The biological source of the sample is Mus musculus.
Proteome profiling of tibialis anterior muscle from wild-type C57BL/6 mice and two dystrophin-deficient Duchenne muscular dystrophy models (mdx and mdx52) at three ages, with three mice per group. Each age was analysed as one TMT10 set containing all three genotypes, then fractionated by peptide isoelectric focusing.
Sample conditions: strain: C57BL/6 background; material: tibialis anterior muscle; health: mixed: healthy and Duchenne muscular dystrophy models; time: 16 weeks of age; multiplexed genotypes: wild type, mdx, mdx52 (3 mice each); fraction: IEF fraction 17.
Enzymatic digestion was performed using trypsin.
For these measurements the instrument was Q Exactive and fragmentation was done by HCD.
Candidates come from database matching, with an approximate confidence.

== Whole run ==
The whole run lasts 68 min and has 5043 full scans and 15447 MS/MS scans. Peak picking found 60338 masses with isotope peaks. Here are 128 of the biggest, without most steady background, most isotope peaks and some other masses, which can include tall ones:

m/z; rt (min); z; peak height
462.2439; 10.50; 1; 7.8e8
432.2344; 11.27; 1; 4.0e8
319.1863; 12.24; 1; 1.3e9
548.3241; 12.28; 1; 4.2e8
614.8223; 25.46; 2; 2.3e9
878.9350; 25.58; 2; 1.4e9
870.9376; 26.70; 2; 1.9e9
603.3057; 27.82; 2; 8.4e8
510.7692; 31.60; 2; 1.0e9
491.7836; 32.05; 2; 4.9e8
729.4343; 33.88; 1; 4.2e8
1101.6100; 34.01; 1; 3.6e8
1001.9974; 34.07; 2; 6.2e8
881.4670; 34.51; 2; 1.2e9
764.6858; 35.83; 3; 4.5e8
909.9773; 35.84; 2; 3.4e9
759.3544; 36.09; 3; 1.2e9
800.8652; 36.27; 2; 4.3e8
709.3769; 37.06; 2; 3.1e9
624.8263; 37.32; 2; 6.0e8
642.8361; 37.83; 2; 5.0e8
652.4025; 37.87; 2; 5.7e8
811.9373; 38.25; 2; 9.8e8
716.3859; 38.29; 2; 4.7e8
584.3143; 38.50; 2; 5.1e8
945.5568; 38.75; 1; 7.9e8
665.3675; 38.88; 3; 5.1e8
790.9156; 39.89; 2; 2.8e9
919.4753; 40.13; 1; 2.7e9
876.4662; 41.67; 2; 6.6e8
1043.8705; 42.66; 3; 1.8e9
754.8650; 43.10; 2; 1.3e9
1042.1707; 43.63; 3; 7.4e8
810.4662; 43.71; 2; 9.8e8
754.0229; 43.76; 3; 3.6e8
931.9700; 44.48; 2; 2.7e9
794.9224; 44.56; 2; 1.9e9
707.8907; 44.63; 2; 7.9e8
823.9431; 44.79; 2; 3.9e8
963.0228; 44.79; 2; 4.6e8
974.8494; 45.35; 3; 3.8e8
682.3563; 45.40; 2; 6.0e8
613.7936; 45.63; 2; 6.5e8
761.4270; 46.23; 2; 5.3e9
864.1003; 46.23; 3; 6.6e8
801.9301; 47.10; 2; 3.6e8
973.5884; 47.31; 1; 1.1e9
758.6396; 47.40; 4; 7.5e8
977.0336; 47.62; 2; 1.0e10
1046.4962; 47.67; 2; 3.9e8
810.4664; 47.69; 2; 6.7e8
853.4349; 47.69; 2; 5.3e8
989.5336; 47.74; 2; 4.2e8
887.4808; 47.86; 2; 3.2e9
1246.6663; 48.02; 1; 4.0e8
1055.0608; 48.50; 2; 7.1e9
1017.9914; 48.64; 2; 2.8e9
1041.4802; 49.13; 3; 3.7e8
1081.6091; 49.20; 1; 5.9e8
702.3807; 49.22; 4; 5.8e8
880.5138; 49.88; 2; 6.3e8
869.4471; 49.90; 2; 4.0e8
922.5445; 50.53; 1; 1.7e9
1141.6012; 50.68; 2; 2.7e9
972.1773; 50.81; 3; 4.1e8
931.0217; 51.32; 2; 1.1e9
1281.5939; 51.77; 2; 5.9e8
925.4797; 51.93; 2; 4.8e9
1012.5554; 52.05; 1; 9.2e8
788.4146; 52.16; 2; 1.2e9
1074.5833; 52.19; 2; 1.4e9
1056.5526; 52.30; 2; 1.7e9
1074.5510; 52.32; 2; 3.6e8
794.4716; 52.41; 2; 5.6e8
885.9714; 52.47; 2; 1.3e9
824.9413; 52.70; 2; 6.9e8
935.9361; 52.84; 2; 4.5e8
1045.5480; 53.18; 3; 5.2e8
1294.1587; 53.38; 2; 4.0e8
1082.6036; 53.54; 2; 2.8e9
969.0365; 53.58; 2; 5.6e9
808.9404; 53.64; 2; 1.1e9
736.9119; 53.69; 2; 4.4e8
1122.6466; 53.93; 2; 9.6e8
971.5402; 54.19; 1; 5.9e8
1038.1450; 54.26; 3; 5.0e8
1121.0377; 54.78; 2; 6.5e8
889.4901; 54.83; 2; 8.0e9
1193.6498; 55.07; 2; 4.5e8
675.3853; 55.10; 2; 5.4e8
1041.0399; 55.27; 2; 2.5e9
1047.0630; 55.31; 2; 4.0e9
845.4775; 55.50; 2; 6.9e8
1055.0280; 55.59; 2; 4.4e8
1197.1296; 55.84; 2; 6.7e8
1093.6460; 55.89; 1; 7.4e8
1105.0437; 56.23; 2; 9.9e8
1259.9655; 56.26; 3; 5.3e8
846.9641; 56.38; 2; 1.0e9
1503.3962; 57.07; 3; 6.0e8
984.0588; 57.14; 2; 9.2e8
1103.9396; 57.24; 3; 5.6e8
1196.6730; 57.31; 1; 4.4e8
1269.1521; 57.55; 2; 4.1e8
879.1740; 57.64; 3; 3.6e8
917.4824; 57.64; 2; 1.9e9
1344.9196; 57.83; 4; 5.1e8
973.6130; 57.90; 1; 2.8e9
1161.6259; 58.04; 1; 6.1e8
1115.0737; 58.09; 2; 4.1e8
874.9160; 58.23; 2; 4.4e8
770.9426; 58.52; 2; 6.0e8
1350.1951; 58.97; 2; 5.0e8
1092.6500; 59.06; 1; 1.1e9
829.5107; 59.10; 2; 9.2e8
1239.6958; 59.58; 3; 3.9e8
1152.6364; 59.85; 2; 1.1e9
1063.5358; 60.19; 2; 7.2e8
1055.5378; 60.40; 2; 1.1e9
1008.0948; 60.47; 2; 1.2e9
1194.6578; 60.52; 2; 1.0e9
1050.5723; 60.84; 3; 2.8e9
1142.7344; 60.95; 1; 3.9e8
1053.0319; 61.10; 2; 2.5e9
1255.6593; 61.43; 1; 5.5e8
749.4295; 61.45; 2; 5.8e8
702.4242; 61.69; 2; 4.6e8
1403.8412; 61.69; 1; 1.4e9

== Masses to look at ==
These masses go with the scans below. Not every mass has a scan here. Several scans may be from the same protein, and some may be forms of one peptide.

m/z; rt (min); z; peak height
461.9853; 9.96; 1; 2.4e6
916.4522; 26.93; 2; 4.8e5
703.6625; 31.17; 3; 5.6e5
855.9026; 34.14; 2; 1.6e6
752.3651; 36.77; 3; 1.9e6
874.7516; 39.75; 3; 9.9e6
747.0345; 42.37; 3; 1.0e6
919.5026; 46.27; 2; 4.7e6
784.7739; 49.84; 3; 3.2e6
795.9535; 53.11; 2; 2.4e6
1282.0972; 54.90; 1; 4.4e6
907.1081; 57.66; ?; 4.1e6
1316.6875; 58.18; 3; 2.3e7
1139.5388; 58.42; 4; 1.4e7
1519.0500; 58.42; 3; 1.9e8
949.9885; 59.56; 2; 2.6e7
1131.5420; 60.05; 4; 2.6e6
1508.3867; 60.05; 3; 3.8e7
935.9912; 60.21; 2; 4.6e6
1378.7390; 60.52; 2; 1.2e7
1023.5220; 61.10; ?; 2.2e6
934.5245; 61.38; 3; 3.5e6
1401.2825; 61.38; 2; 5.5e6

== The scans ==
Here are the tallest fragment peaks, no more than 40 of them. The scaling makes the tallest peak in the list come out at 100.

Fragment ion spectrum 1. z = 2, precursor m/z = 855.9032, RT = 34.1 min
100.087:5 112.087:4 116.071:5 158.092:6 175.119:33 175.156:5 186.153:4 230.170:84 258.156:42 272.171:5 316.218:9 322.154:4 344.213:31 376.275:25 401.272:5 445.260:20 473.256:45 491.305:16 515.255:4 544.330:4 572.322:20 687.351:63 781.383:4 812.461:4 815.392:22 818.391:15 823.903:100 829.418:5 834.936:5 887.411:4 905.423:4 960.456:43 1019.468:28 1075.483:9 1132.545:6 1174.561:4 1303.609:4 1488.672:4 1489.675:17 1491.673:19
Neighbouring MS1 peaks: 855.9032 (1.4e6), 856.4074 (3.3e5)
Interpretation: [+229.1629]-NEVDMSNIQEM[+15.9949]R
Match probability: 0.99
Also possible: none
Protein: Dihydrolipoyllysine-residue succinyltransferase component of 2-oxoglutarate dehydrogenase complex, mitochondrial (Dlst, Q9D2G2)
Peaks accounted for: 112.09 = imm R-NH3 | 158.09 = y1-NH3 | 175.12 = y1 | 230.17 = intact tag | 258.16 = y2-CH4SO | 316.22 = a1 | 322.15 = y2 | 344.21 = b1 | 445.26 = a2 | 473.26 = b2 | 515.26 = y4-CH4SO | 544.33 = a3 | 572.32 = b3 | 687.35 = b4 | 818.39 = b5 | 823.90 = prec-CH4SO^2+ | 829.42 = y7-CH4SO | 887.41 = b6-H2O | 905.42 = b6 | 960.46 = y8-CH4SO | 1019.47 = b7 | 1075.48 = y9-CH4SO | 1132.55 = b8

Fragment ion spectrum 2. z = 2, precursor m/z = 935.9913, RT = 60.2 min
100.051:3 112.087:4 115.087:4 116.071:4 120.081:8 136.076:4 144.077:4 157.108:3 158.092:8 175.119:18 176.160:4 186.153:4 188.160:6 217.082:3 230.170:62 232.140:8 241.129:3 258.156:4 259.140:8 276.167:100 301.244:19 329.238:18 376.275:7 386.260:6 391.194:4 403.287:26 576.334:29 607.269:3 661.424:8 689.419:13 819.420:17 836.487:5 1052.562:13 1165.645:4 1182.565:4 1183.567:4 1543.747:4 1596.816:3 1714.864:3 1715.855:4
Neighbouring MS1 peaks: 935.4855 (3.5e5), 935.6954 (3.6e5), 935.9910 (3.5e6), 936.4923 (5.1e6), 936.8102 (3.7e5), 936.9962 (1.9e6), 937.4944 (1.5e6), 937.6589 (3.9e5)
Interpretation: [+229.1629]-VGW[+3.9949]IFTDLVSEDTR
Match probability: 0.90
Also possible: none
Protein: Nuclear protein localization protein 4 homolog (Nploc4, P60670)
Peaks accounted for: 112.09 = imm R-NH3 | 120.08 = imm F | 157.11 = y1-H2O | 158.09 = y1-NH3 | 175.12 = y1 | 217.08 = internal TD | 230.17 = intact tag | 258.16 = y2-H2O | 259.14 = y2-NH3 | 276.17 = y2 | 301.24 = a1 | 329.24 = b1 | 386.26 = b2 | 391.19 = y3 | 576.33 = b3 | 607.27 = y5 | 661.42 = a4 | 689.42 = b4 | 819.42 = y7 | 836.49 = b5 | 1052.56 = b7 | 1165.65 = b8 | 1182.57 = y10 | 1183.57 = y10 isotope

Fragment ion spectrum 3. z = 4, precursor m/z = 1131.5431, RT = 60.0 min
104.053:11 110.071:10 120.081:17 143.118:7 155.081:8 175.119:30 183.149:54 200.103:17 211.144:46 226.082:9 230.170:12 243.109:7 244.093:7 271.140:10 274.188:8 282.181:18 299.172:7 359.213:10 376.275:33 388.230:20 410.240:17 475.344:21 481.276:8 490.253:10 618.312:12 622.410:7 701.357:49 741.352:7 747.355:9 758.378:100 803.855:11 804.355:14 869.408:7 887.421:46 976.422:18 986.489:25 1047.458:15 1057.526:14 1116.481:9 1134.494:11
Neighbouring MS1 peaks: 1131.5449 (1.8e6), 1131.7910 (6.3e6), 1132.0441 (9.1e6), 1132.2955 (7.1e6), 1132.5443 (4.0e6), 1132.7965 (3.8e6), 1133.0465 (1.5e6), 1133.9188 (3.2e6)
Interpretation: [+229.1629]-EMQENDASMQNVVFDYLHATAFQGTPLAQAVEGPSENVR
Match probability: 0.90
Also possible: none
Protein: Cytochrome b-c1 complex subunit 1, mitochondrial (Uqcrc1, Q9CZ13)
Peaks accounted for: 104.05 = imm M | 110.07 = imm H | 120.08 = imm F | 155.08 = internal GP | 175.12 = y1 | 183.15 = internal PL-CO | 200.10 = internal AQ | 211.14 = internal PL | 226.08 = internal EN-H2O | 230.17 = intact tag | 243.11 = internal QN | 244.09 = internal EN | 271.14 = internal AQA | 274.19 = y2 | 282.18 = internal PLA | 299.17 = internal QAV | 359.21 = b1 | 388.23 = y3 | 410.24 = internal PLAQ | 481.28 = internal PLAQA | 490.25 = b2 | 618.31 = b3 | 701.36 = y6 | 741.35 = y7-NH3 | 747.36 = b4 | 758.38 = y7 | 869.41 = y8-H2O | 887.42 = y8 | 976.42 = b6 | 986.49 = y9 | 1047.46 = b7 | 1057.53 = y10 | 1116.48 = b8-H2O | 1134.49 = b8

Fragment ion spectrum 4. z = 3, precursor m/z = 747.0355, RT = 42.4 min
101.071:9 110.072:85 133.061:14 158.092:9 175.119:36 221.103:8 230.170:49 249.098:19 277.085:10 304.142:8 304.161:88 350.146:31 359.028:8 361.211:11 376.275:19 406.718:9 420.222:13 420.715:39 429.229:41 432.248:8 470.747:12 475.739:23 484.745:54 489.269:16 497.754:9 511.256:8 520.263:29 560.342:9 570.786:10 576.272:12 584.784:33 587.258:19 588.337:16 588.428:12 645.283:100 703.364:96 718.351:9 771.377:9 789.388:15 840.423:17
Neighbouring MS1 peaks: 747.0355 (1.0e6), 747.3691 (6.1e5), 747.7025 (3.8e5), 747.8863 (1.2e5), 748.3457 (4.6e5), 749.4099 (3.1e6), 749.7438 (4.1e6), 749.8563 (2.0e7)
Interpretation: [+229.1629]-MAGVDHQAEVIVDPEDER
Match probability: 0.99
Also possible: none
Protein: Bystin (Bysl, O54825)
Peaks accounted for: 101.07 = imm Q | 110.07 = imm H | 158.09 = y1-NH3 | 175.12 = y1 | 230.17 = intact tag | 304.16 = y2 | 361.21 = b1 | 420.72 = b6^2+ | 432.25 = b2 | 475.74 = b7-H2O^2+ | 484.75 = b7^2+ | 489.27 = b3 | 511.26 = b8-H2O^2+ | 520.26 = b8^2+ | 560.34 = a4 | 576.27 = b9-NH3^2+ | 584.78 = b9^2+ | 588.34 = b4 | 645.28 = y5 | 703.36 = b5 | 789.39 = b13-NH3^2+ | 840.42 = b6

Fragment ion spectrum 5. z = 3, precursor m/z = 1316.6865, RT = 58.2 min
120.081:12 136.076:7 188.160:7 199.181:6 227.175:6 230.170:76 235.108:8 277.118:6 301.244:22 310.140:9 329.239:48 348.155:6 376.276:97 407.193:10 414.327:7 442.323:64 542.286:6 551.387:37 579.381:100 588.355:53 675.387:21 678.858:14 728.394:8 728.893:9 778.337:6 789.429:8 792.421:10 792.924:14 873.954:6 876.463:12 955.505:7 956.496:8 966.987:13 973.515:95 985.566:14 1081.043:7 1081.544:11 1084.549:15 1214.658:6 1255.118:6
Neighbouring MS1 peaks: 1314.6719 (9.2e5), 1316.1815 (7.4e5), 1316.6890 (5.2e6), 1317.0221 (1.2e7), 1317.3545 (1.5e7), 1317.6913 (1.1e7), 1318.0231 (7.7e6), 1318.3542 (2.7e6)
Interpretation: [+229.1629]-VLHPPPDQENVQYADLDFEAILLQPSNSPDK[+229.1629]
Match probability: 0.99
Also possible: none
Protein: Acylamino-acid-releasing enzyme (Apeh, Q8R146)
Peaks accounted for: 120.08 = imm F | 136.08 = imm Y | 199.18 = internal IL-CO | 227.18 = internal IL | 230.17 = intact tag | 235.11 = internal YA | 277.12 = internal FE | 301.24 = a1 | 310.14 = internal PPD | 329.24 = b1 | 348.16 = internal FEA | 376.28 = y1 | 407.19 = internal PPPD | 414.33 = a2 | 442.32 = b2 | 542.29 = y8-H2O^2+ | 551.39 = a3 | 579.38 = b3 | 588.36 = y3 | 675.39 = y4 | 678.86 = b10^2+ | 728.39 = b11^2+ | 728.89 = b11^2+ isotope | 789.43 = y5 | 792.42 = b12^2+ | 792.92 = b12^2+ isotope | 873.95 = b13^2+ | 876.46 = y6 | 955.51 = y7-H2O | 956.50 = y7-NH3 | 966.99 = b15^2+ | 973.52 = y7 | 985.57 = b7 | 1081.04 = b17^2+ | 1081.54 = b17^2+ isotope | 1084.55 = y8-NH3 | 1214.66 = y9

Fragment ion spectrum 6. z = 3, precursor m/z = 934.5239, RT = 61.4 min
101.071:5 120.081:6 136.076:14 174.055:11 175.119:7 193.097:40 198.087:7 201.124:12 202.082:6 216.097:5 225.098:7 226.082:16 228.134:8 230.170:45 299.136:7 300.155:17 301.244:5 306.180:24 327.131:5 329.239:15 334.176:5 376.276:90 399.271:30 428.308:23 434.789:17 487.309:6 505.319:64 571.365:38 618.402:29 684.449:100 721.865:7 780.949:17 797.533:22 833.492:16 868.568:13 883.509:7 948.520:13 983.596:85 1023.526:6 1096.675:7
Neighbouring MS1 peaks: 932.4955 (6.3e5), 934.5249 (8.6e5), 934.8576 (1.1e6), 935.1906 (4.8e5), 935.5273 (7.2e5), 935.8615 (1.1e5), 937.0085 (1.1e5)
Interpretation: [+229.1629]-VVE[+14.0157]LLADIVQNSSLEDSQIEK[+229.1629]
Match probability: 0.90
Also possible: none
Protein: Cytochrome b-c1 complex subunit 1, mitochondrial (Uqcrc1, Q9CZ13)
Peaks accounted for: 101.07 = imm Q | 198.09 = internal SQ-H2O | 201.12 = internal SL | 202.08 = internal NS | 216.10 = internal SQ | 228.13 = internal VQ | 230.17 = intact tag | 300.16 = internal LAD | 301.24 = a1 | 329.24 = b1 | 376.28 = y1 | 428.31 = b2 | 487.31 = y2-H2O | 505.32 = y2 | 571.37 = b3 | 618.40 = y3 | 684.45 = b4 | 797.53 = b5 | 833.49 = y5 | 868.57 = b6 | 948.52 = y6 | 983.60 = b7 | 1096.68 = b8

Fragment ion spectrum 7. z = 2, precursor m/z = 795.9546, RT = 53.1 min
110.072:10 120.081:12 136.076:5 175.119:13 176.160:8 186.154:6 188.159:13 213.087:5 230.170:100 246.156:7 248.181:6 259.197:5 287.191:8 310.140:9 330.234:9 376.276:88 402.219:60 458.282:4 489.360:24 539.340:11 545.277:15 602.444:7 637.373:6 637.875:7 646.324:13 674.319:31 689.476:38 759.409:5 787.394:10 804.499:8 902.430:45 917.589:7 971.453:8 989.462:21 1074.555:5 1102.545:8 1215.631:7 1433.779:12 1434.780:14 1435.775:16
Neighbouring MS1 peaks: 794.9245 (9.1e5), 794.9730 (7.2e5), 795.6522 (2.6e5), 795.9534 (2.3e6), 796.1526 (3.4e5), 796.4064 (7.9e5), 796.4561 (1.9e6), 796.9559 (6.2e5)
Interpretation: [+229.1629]-GDE[+14.0157]ELDSLIK[+229.1629]
Match probability: 0.90
Also possible: none
Protein: Histone H2A.Z (H2az1, P0C0S6) (or a close relative)
Peaks accounted for: 230.17 = intact tag | 259.20 = a1 | 287.19 = b1 | 376.28 = y1 | 402.22 = b2 | 489.36 = y2 | 545.28 = b3 | 602.44 = y3 | 646.32 = a4 | 674.32 = b4 | 689.48 = y4 | 804.50 = y5 | 902.43 = b6 | 917.59 = y6 | 971.45 = b7-H2O | 989.46 = b7 | 1074.56 = a8 | 1102.55 = b8 | 1215.63 = b9

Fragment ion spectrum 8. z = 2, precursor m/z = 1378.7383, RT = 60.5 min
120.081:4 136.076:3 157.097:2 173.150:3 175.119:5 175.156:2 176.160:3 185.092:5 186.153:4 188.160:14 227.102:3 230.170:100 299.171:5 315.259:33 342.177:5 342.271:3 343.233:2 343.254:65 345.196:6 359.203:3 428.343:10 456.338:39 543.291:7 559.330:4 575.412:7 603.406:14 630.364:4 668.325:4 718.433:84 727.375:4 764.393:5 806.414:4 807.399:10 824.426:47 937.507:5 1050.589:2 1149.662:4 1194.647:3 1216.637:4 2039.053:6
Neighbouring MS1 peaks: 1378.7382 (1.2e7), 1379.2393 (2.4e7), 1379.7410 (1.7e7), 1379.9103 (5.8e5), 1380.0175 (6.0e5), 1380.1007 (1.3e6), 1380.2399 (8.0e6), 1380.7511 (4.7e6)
Interpretation: [+229.1629]-LLFDPESGQYVEVLLPPSPSPSR
Match probability: 0.99
Also possible: none
Protein: Proline rich basic protein 1 (Prob1, A0A087WR45)
Peaks accounted for: 120.08 = imm F | 136.08 = imm Y | 157.10 = internal PS-CO | 175.12 = y1 | 185.09 = internal PS | 227.10 = internal PE | 230.17 = intact tag | 315.26 = a1 | 342.18 = y3-NH3 | 343.25 = b1 | 359.20 = y3 | 428.34 = a2 | 456.34 = b2 | 543.29 = y5 | 575.41 = a3 | 603.41 = b3 | 718.43 = b4 | 727.38 = y7 | 806.41 = y8-H2O | 807.40 = y8-NH3 | 824.43 = y8 | 937.51 = y9 | 1050.59 = y10 | 1149.66 = y11 | 1216.64 = b9 | 2039.05 = y19

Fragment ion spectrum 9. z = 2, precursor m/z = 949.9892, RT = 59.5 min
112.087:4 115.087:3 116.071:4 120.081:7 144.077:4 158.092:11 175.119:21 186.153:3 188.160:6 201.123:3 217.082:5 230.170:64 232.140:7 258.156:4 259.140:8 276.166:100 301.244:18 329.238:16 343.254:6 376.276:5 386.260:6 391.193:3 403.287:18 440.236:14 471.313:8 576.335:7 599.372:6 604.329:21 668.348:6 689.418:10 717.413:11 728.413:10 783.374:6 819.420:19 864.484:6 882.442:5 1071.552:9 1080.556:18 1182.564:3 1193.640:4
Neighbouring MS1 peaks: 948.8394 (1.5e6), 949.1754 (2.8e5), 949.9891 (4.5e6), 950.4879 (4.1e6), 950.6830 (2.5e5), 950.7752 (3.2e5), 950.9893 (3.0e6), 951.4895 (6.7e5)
Compared with scan 2, this peptide measures about 28.00 Da heavier. Shared peaks include that scan's b1, b2, y1, y2, y3, y7 and y10. Moved by the same mass: scan 2's b3 to 604.33, b4 to 717.41, b5 to 864.48, b7 to 1080.56, b8 to 1193.64.
Interpretation: [+229.1629]-VGW[+31.9898]IFTDLVSEDTR
Match probability: 0.90
Also possible: none
Protein: Nuclear protein localization protein 4 homolog (Nploc4, P60670)
Peaks accounted for: 112.09 = imm R-NH3 | 120.08 = imm F | 158.09 = y1-NH3 | 175.12 = y1 | 217.08 = internal TD | 230.17 = intact tag | 258.16 = y2-H2O | 259.14 = y2-NH3 | 276.17 = y2 | 301.24 = a1 | 329.24 = b1 | 386.26 = b2 | 391.19 = y3 | 576.34 = a3 | 604.33 = b3 | 689.42 = a4 | 717.41 = b4 | 819.42 = y7 | 864.48 = b5 | 1080.56 = b7 | 1182.56 = y10 | 1193.64 = b8

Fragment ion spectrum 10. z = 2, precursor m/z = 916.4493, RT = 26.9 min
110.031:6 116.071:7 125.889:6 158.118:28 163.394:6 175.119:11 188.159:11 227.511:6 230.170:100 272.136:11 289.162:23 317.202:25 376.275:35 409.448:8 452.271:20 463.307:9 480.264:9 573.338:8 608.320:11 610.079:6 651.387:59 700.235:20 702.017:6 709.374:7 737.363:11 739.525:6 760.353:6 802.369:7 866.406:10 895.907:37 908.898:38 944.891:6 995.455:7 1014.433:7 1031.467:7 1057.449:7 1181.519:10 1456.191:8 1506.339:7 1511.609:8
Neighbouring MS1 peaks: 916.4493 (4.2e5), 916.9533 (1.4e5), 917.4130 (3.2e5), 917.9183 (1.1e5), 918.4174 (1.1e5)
Interpretation: [+229.1629]-SYQEEEADSTSK[+229.1629]
Match probability: 0.99
Also possible: none
Protein: Cell cycle checkpoint control protein RAD9A (Rad9a, Q9Z0F6)
Peaks accounted for: 230.17 = intact tag | 317.20 = b1 | 376.28 = y1 | 452.27 = a2 | 463.31 = y2 | 480.26 = b2 | 608.32 = b3 | 651.39 = y4 | 709.37 = a4 | 737.36 = b4 | 866.41 = b5 | 995.46 = b6 | 1181.52 = b8

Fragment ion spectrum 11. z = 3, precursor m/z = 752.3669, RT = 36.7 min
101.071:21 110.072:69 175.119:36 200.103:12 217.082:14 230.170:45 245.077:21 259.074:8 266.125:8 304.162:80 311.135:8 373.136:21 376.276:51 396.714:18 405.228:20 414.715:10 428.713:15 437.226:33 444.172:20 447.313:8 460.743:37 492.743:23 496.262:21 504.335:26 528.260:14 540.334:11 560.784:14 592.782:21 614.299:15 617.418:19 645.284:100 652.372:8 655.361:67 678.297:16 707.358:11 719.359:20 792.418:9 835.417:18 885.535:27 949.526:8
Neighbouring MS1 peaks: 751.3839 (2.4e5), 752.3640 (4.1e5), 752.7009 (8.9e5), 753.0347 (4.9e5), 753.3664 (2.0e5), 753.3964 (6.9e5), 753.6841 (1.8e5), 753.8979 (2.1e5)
Against scan 4, the neutral mass is about 15.99 Da heavier. The peaks in common include that scan's y1, y2 and y5. Shifted by that mass, divided by the ion's charge: scan 4's b5 to 719.36, b6^2+ to 428.71, b7^2+ to 492.74, b8^2+ to 528.26, b9^2+ to 592.78.
Interpretation: [+229.1629]-M[+15.9949]AGVDHQAEVIVDPEDER
Match probability: 0.90
Also possible: none
Protein: Bystin (Bysl, O54825)
Peaks accounted for: 101.07 = imm Q | 110.07 = imm H | 175.12 = y1 | 230.17 = intact tag | 304.16 = y2 | 428.71 = b6^2+ | 492.74 = b7^2+ | 528.26 = b8^2+ | 540.33 = b4-CH4SO | 592.78 = b9^2+ | 645.28 = y5 | 655.36 = b5-CH4SO | 719.36 = b5 | 792.42 = b6-CH4SO

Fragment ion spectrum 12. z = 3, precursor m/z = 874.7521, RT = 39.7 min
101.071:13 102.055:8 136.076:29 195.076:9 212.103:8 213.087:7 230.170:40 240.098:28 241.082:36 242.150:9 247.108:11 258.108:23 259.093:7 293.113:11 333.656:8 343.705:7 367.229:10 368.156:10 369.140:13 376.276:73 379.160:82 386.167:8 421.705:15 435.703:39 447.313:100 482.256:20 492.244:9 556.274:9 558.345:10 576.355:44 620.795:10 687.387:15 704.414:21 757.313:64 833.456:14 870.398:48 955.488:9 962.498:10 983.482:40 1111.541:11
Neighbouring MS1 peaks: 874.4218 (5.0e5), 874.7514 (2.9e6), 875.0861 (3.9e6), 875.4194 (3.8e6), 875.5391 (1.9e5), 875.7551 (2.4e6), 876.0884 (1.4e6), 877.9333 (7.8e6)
Interpretation: [+229.1629]-HDC[+57.0215]DLLQEQYEEEQEAK[+229.1629]
Match probability: 0.75
Also possible: none
Peaks accounted for: 101.07 = imm Q | 102.06 = imm E | 136.08 = imm Y | 230.17 = intact tag | 240.10 = internal QE-H2O | 241.08 = internal EE-H2O | 242.15 = internal LQ | 258.11 = internal QE | 259.09 = internal EE | 293.11 = internal YE | 343.71 = y4-H2O^2+ | 367.23 = b1 | 368.16 = internal QEQ-H2O | 376.28 = y1 | 379.16 = b4^2+ | 386.17 = internal QEQ | 435.70 = b5^2+ | 447.31 = y2 | 482.26 = b2 | 492.24 = b6^2+ | 556.27 = b7^2+ | 558.35 = y3-H2O | 576.36 = y3 | 620.80 = b8^2+ | 687.39 = y4-NH3 | 704.41 = y4 | 757.31 = b4 | 833.46 = y5 | 870.40 = b5 | 955.49 = a6 | 962.50 = y6 | 983.48 = b6 | 1111.54 = b7

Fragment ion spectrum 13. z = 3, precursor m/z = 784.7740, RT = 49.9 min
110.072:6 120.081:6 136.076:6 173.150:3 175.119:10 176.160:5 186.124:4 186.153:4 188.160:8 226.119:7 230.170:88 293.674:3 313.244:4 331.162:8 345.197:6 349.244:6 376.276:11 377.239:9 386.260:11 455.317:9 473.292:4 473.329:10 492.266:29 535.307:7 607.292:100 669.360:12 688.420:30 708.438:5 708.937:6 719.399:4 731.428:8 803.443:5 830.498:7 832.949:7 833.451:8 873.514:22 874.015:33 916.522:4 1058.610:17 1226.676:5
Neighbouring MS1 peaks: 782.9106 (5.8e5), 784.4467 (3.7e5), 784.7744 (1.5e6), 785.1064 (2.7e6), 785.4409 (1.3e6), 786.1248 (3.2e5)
Interpretation: [+229.1629]-FDDPK[+229.1629]FEVIDK[+229.1629]PQS
Match probability: 0.99
Also possible: none
Protein: ATP synthase peripheral stalk subunit F6, mitochondrial (Atp5pf, P97450)
Peaks accounted for: 120.08 = imm F | 226.12 = internal PQ | 230.17 = intact tag | 331.16 = y3 | 349.24 = a1 | 377.24 = b1 | 455.32 = internal PK[+229.1629] | 473.29 = internal DK[+229.1629] | 492.27 = b2 | 607.29 = b3 | 669.36 = b7^2+ | 688.42 = y4 | 731.43 = internal PK[+229.1629]FE | 803.44 = y5 | 830.50 = internal PK[+229.1629]FEV | 832.95 = b10^2+ | 833.45 = b10^2+ isotope | 873.51 = y11^2+ | 874.02 = y11^2+ isotope | 916.52 = y6

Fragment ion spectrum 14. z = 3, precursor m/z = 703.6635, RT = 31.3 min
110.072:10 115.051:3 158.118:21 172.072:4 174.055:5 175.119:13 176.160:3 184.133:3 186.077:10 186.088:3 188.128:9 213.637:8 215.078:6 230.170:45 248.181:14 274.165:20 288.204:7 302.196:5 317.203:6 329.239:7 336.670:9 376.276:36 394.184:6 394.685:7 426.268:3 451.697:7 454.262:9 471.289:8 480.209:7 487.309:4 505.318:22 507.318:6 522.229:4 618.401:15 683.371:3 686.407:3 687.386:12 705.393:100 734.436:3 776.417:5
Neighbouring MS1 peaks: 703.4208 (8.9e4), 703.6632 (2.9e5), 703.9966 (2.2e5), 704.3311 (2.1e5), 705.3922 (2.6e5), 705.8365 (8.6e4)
Interpretation: [+229.1629]-SHW[+31.9898]DDGTNDSDLEK[+229.1629]
Match probability: 0.90
Also possible: none
Protein: Microtubule-associated protein 1A (Map1a, Q9QYR6)
Peaks accounted for: 110.07 = imm H | 230.17 = intact tag | 317.20 = b1 | 336.67 = b3^2+ | 376.28 = y1 | 394.18 = b4^2+ | 426.27 = a2 | 451.70 = b5^2+ | 454.26 = b2 | 480.21 = b6^2+ | 487.31 = y2-H2O | 505.32 = y2 | 618.40 = y3

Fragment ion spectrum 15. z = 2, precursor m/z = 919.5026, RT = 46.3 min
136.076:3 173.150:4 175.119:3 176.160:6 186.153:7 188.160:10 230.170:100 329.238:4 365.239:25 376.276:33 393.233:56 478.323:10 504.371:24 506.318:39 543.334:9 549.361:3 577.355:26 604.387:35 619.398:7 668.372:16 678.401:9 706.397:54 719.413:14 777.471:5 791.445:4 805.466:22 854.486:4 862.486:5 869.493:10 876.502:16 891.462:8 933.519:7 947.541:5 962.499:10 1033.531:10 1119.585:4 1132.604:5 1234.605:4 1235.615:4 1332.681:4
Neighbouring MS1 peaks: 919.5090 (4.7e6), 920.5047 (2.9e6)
Interpretation: [+229.1629]-YLAEVAAGDDK[+100.0160]K[+229.1629]
Match probability: 0.90
Also possible: none
Protein: 14-3-3 protein zeta/delta (Ywhaz, P63101)
Peaks accounted for: 136.08 = imm Y | 230.17 = intact tag | 365.24 = a1 | 376.28 = y1 | 393.23 = b1 | 478.32 = a2 | 506.32 = b2 | 549.36 = a3 | 577.36 = b3 | 604.39 = y2 | 678.40 = a4 | 706.40 = b4 | 719.41 = y3 | 777.47 = a5 | 805.47 = b5 | 876.50 = b6 | 891.46 = y5 | 947.54 = b7 | 962.50 = y6 | 1033.53 = y7 | 1119.59 = b9 | 1132.60 = y8 | 1234.61 = b10 | 1235.62 = b10 isotope | 1332.68 = y10

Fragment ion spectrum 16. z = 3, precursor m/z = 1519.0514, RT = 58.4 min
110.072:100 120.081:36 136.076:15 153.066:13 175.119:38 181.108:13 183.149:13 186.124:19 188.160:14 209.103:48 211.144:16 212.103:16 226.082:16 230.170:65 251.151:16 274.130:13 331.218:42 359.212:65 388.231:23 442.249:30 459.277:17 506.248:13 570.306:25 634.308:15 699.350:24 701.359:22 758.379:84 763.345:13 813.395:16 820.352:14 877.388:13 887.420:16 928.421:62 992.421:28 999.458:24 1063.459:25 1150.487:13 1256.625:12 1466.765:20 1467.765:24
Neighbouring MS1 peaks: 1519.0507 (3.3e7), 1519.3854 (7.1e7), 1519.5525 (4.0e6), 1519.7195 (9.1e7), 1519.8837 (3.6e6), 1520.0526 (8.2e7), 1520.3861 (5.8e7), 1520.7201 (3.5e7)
Compared with scan 3, the neutral mass is about 31.99 Da heavier. Recurring here: scan 3's b1, y1, y3, y6, y7 and y8.
Interpretation: [+229.1629]-EM[+15.9949]QENDASM[+15.9949]QNVVFDYLHATAFQGTPLAQAVEGPSENVR
Match probability: 0.90
Also possible: none
Protein: Cytochrome b-c1 complex subunit 1, mitochondrial (Uqcrc1, Q9CZ13)
Peaks accounted for: 110.07 = imm H | 120.08 = imm F | 136.08 = imm Y | 175.12 = y1 | 181.11 = internal HA-CO | 183.15 = internal PL-CO | 209.10 = internal HA | 211.14 = internal PL | 230.17 = intact tag | 251.15 = internal LH | 331.22 = a1 | 359.21 = b1 | 388.23 = y3 | 442.25 = b2-CH4SO | 506.25 = b2 | 570.31 = b3-CH4SO | 634.31 = b3 | 699.35 = b4-CH4SO | 701.36 = y6 | 758.38 = y7 | 763.35 = b4 | 813.40 = b5-CH4SO | 877.39 = b5 | 887.42 = y8 | 928.42 = b6-CH4SO | 992.42 = b6 | 999.46 = b7-CH4SO | 1063.46 = b7 | 1150.49 = b8 | 1256.63 = y12 | 1466.77 = y14 | 1467.77 = y14 isotope

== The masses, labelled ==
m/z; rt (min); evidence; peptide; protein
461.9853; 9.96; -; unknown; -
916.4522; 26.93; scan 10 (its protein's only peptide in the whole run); [+229.1629]-SYQEEEADSTSK[+229.1629]; Rad9a (rests on one peptide)
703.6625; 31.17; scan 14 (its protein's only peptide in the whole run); [+229.1629]-SHW[+31.9898]DDGTNDSDLEK[+229.1629]; Map1a (rests on one peptide)
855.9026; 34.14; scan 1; [+229.1629]-NEVDMSNIQEM[+15.9949]R; Dlst
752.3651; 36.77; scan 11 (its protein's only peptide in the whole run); [+229.1629]-M[+15.9949]AGVDHQAEVIVDPEDER; Bysl (rests on one peptide)
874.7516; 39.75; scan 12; [+229.1629]-HDC[+57.0215]DLLQEQYEEEQEAK[+229.1629] (uncertain); -
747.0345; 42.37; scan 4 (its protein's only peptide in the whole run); [+229.1629]-MAGVDHQAEVIVDPEDER; Bysl (rests on one peptide)
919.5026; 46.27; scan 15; [+229.1629]-YLAEVAAGDDK[+100.0160]K[+229.1629]; Ywhaz
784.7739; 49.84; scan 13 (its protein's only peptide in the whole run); [+229.1629]-FDDPK[+229.1629]FEVIDK[+229.1629]PQS; Atp5pf (rests on one peptide)
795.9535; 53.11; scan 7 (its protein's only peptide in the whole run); [+229.1629]-GDE[+14.0157]ELDSLIK[+229.1629]; H2az1 (or a close relative) (rests on one peptide)
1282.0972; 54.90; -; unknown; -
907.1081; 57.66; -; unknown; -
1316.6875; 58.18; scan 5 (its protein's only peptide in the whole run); [+229.1629]-VLHPPPDQENVQYADLDFEAILLQPSNSPDK[+229.1629]; Apeh (rests on one peptide)
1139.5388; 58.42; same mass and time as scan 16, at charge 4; [+229.1629]-EM[+15.9949]QENDASM[+15.9949]QNVVFDYLHATAFQGTPLAQAVEGPSENVR; Uqcrc1
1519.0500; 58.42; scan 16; [+229.1629]-EM[+15.9949]QENDASM[+15.9949]QNVVFDYLHATAFQGTPLAQAVEGPSENVR; Uqcrc1
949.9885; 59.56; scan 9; [+229.1629]-VGW[+31.9898]IFTDLVSEDTR; Nploc4
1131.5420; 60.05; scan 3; [+229.1629]-EMQENDASMQNVVFDYLHATAFQGTPLAQAVEGPSENVR; Uqcrc1
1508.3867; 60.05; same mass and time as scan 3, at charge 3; [+229.1629]-EMQENDASMQNVVFDYLHATAFQGTPLAQAVEGPSENVR; Uqcrc1
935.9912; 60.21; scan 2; [+229.1629]-VGW[+3.9949]IFTDLVSEDTR; Nploc4
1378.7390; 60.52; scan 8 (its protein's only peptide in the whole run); [+229.1629]-LLFDPESGQYVEVLLPPSPSPSR; Prob1 (rests on one peptide)
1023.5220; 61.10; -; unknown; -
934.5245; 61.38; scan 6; [+229.1629]-VVE[+14.0157]LLADIVQNSSLEDSQIEK[+229.1629]; Uqcrc1
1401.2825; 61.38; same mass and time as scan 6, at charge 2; [+229.1629]-VVE[+14.0157]LLADIVQNSSLEDSQIEK[+229.1629]; Uqcrc1

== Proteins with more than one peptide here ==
- Scans 3, 6 and 16: 2 peptides of Cytochrome b-c1 complex subunit 1, mitochondrial (Uqcrc1, Q9CZ13). These scans cover residues 143-163 and 171-209 of its 480 residues.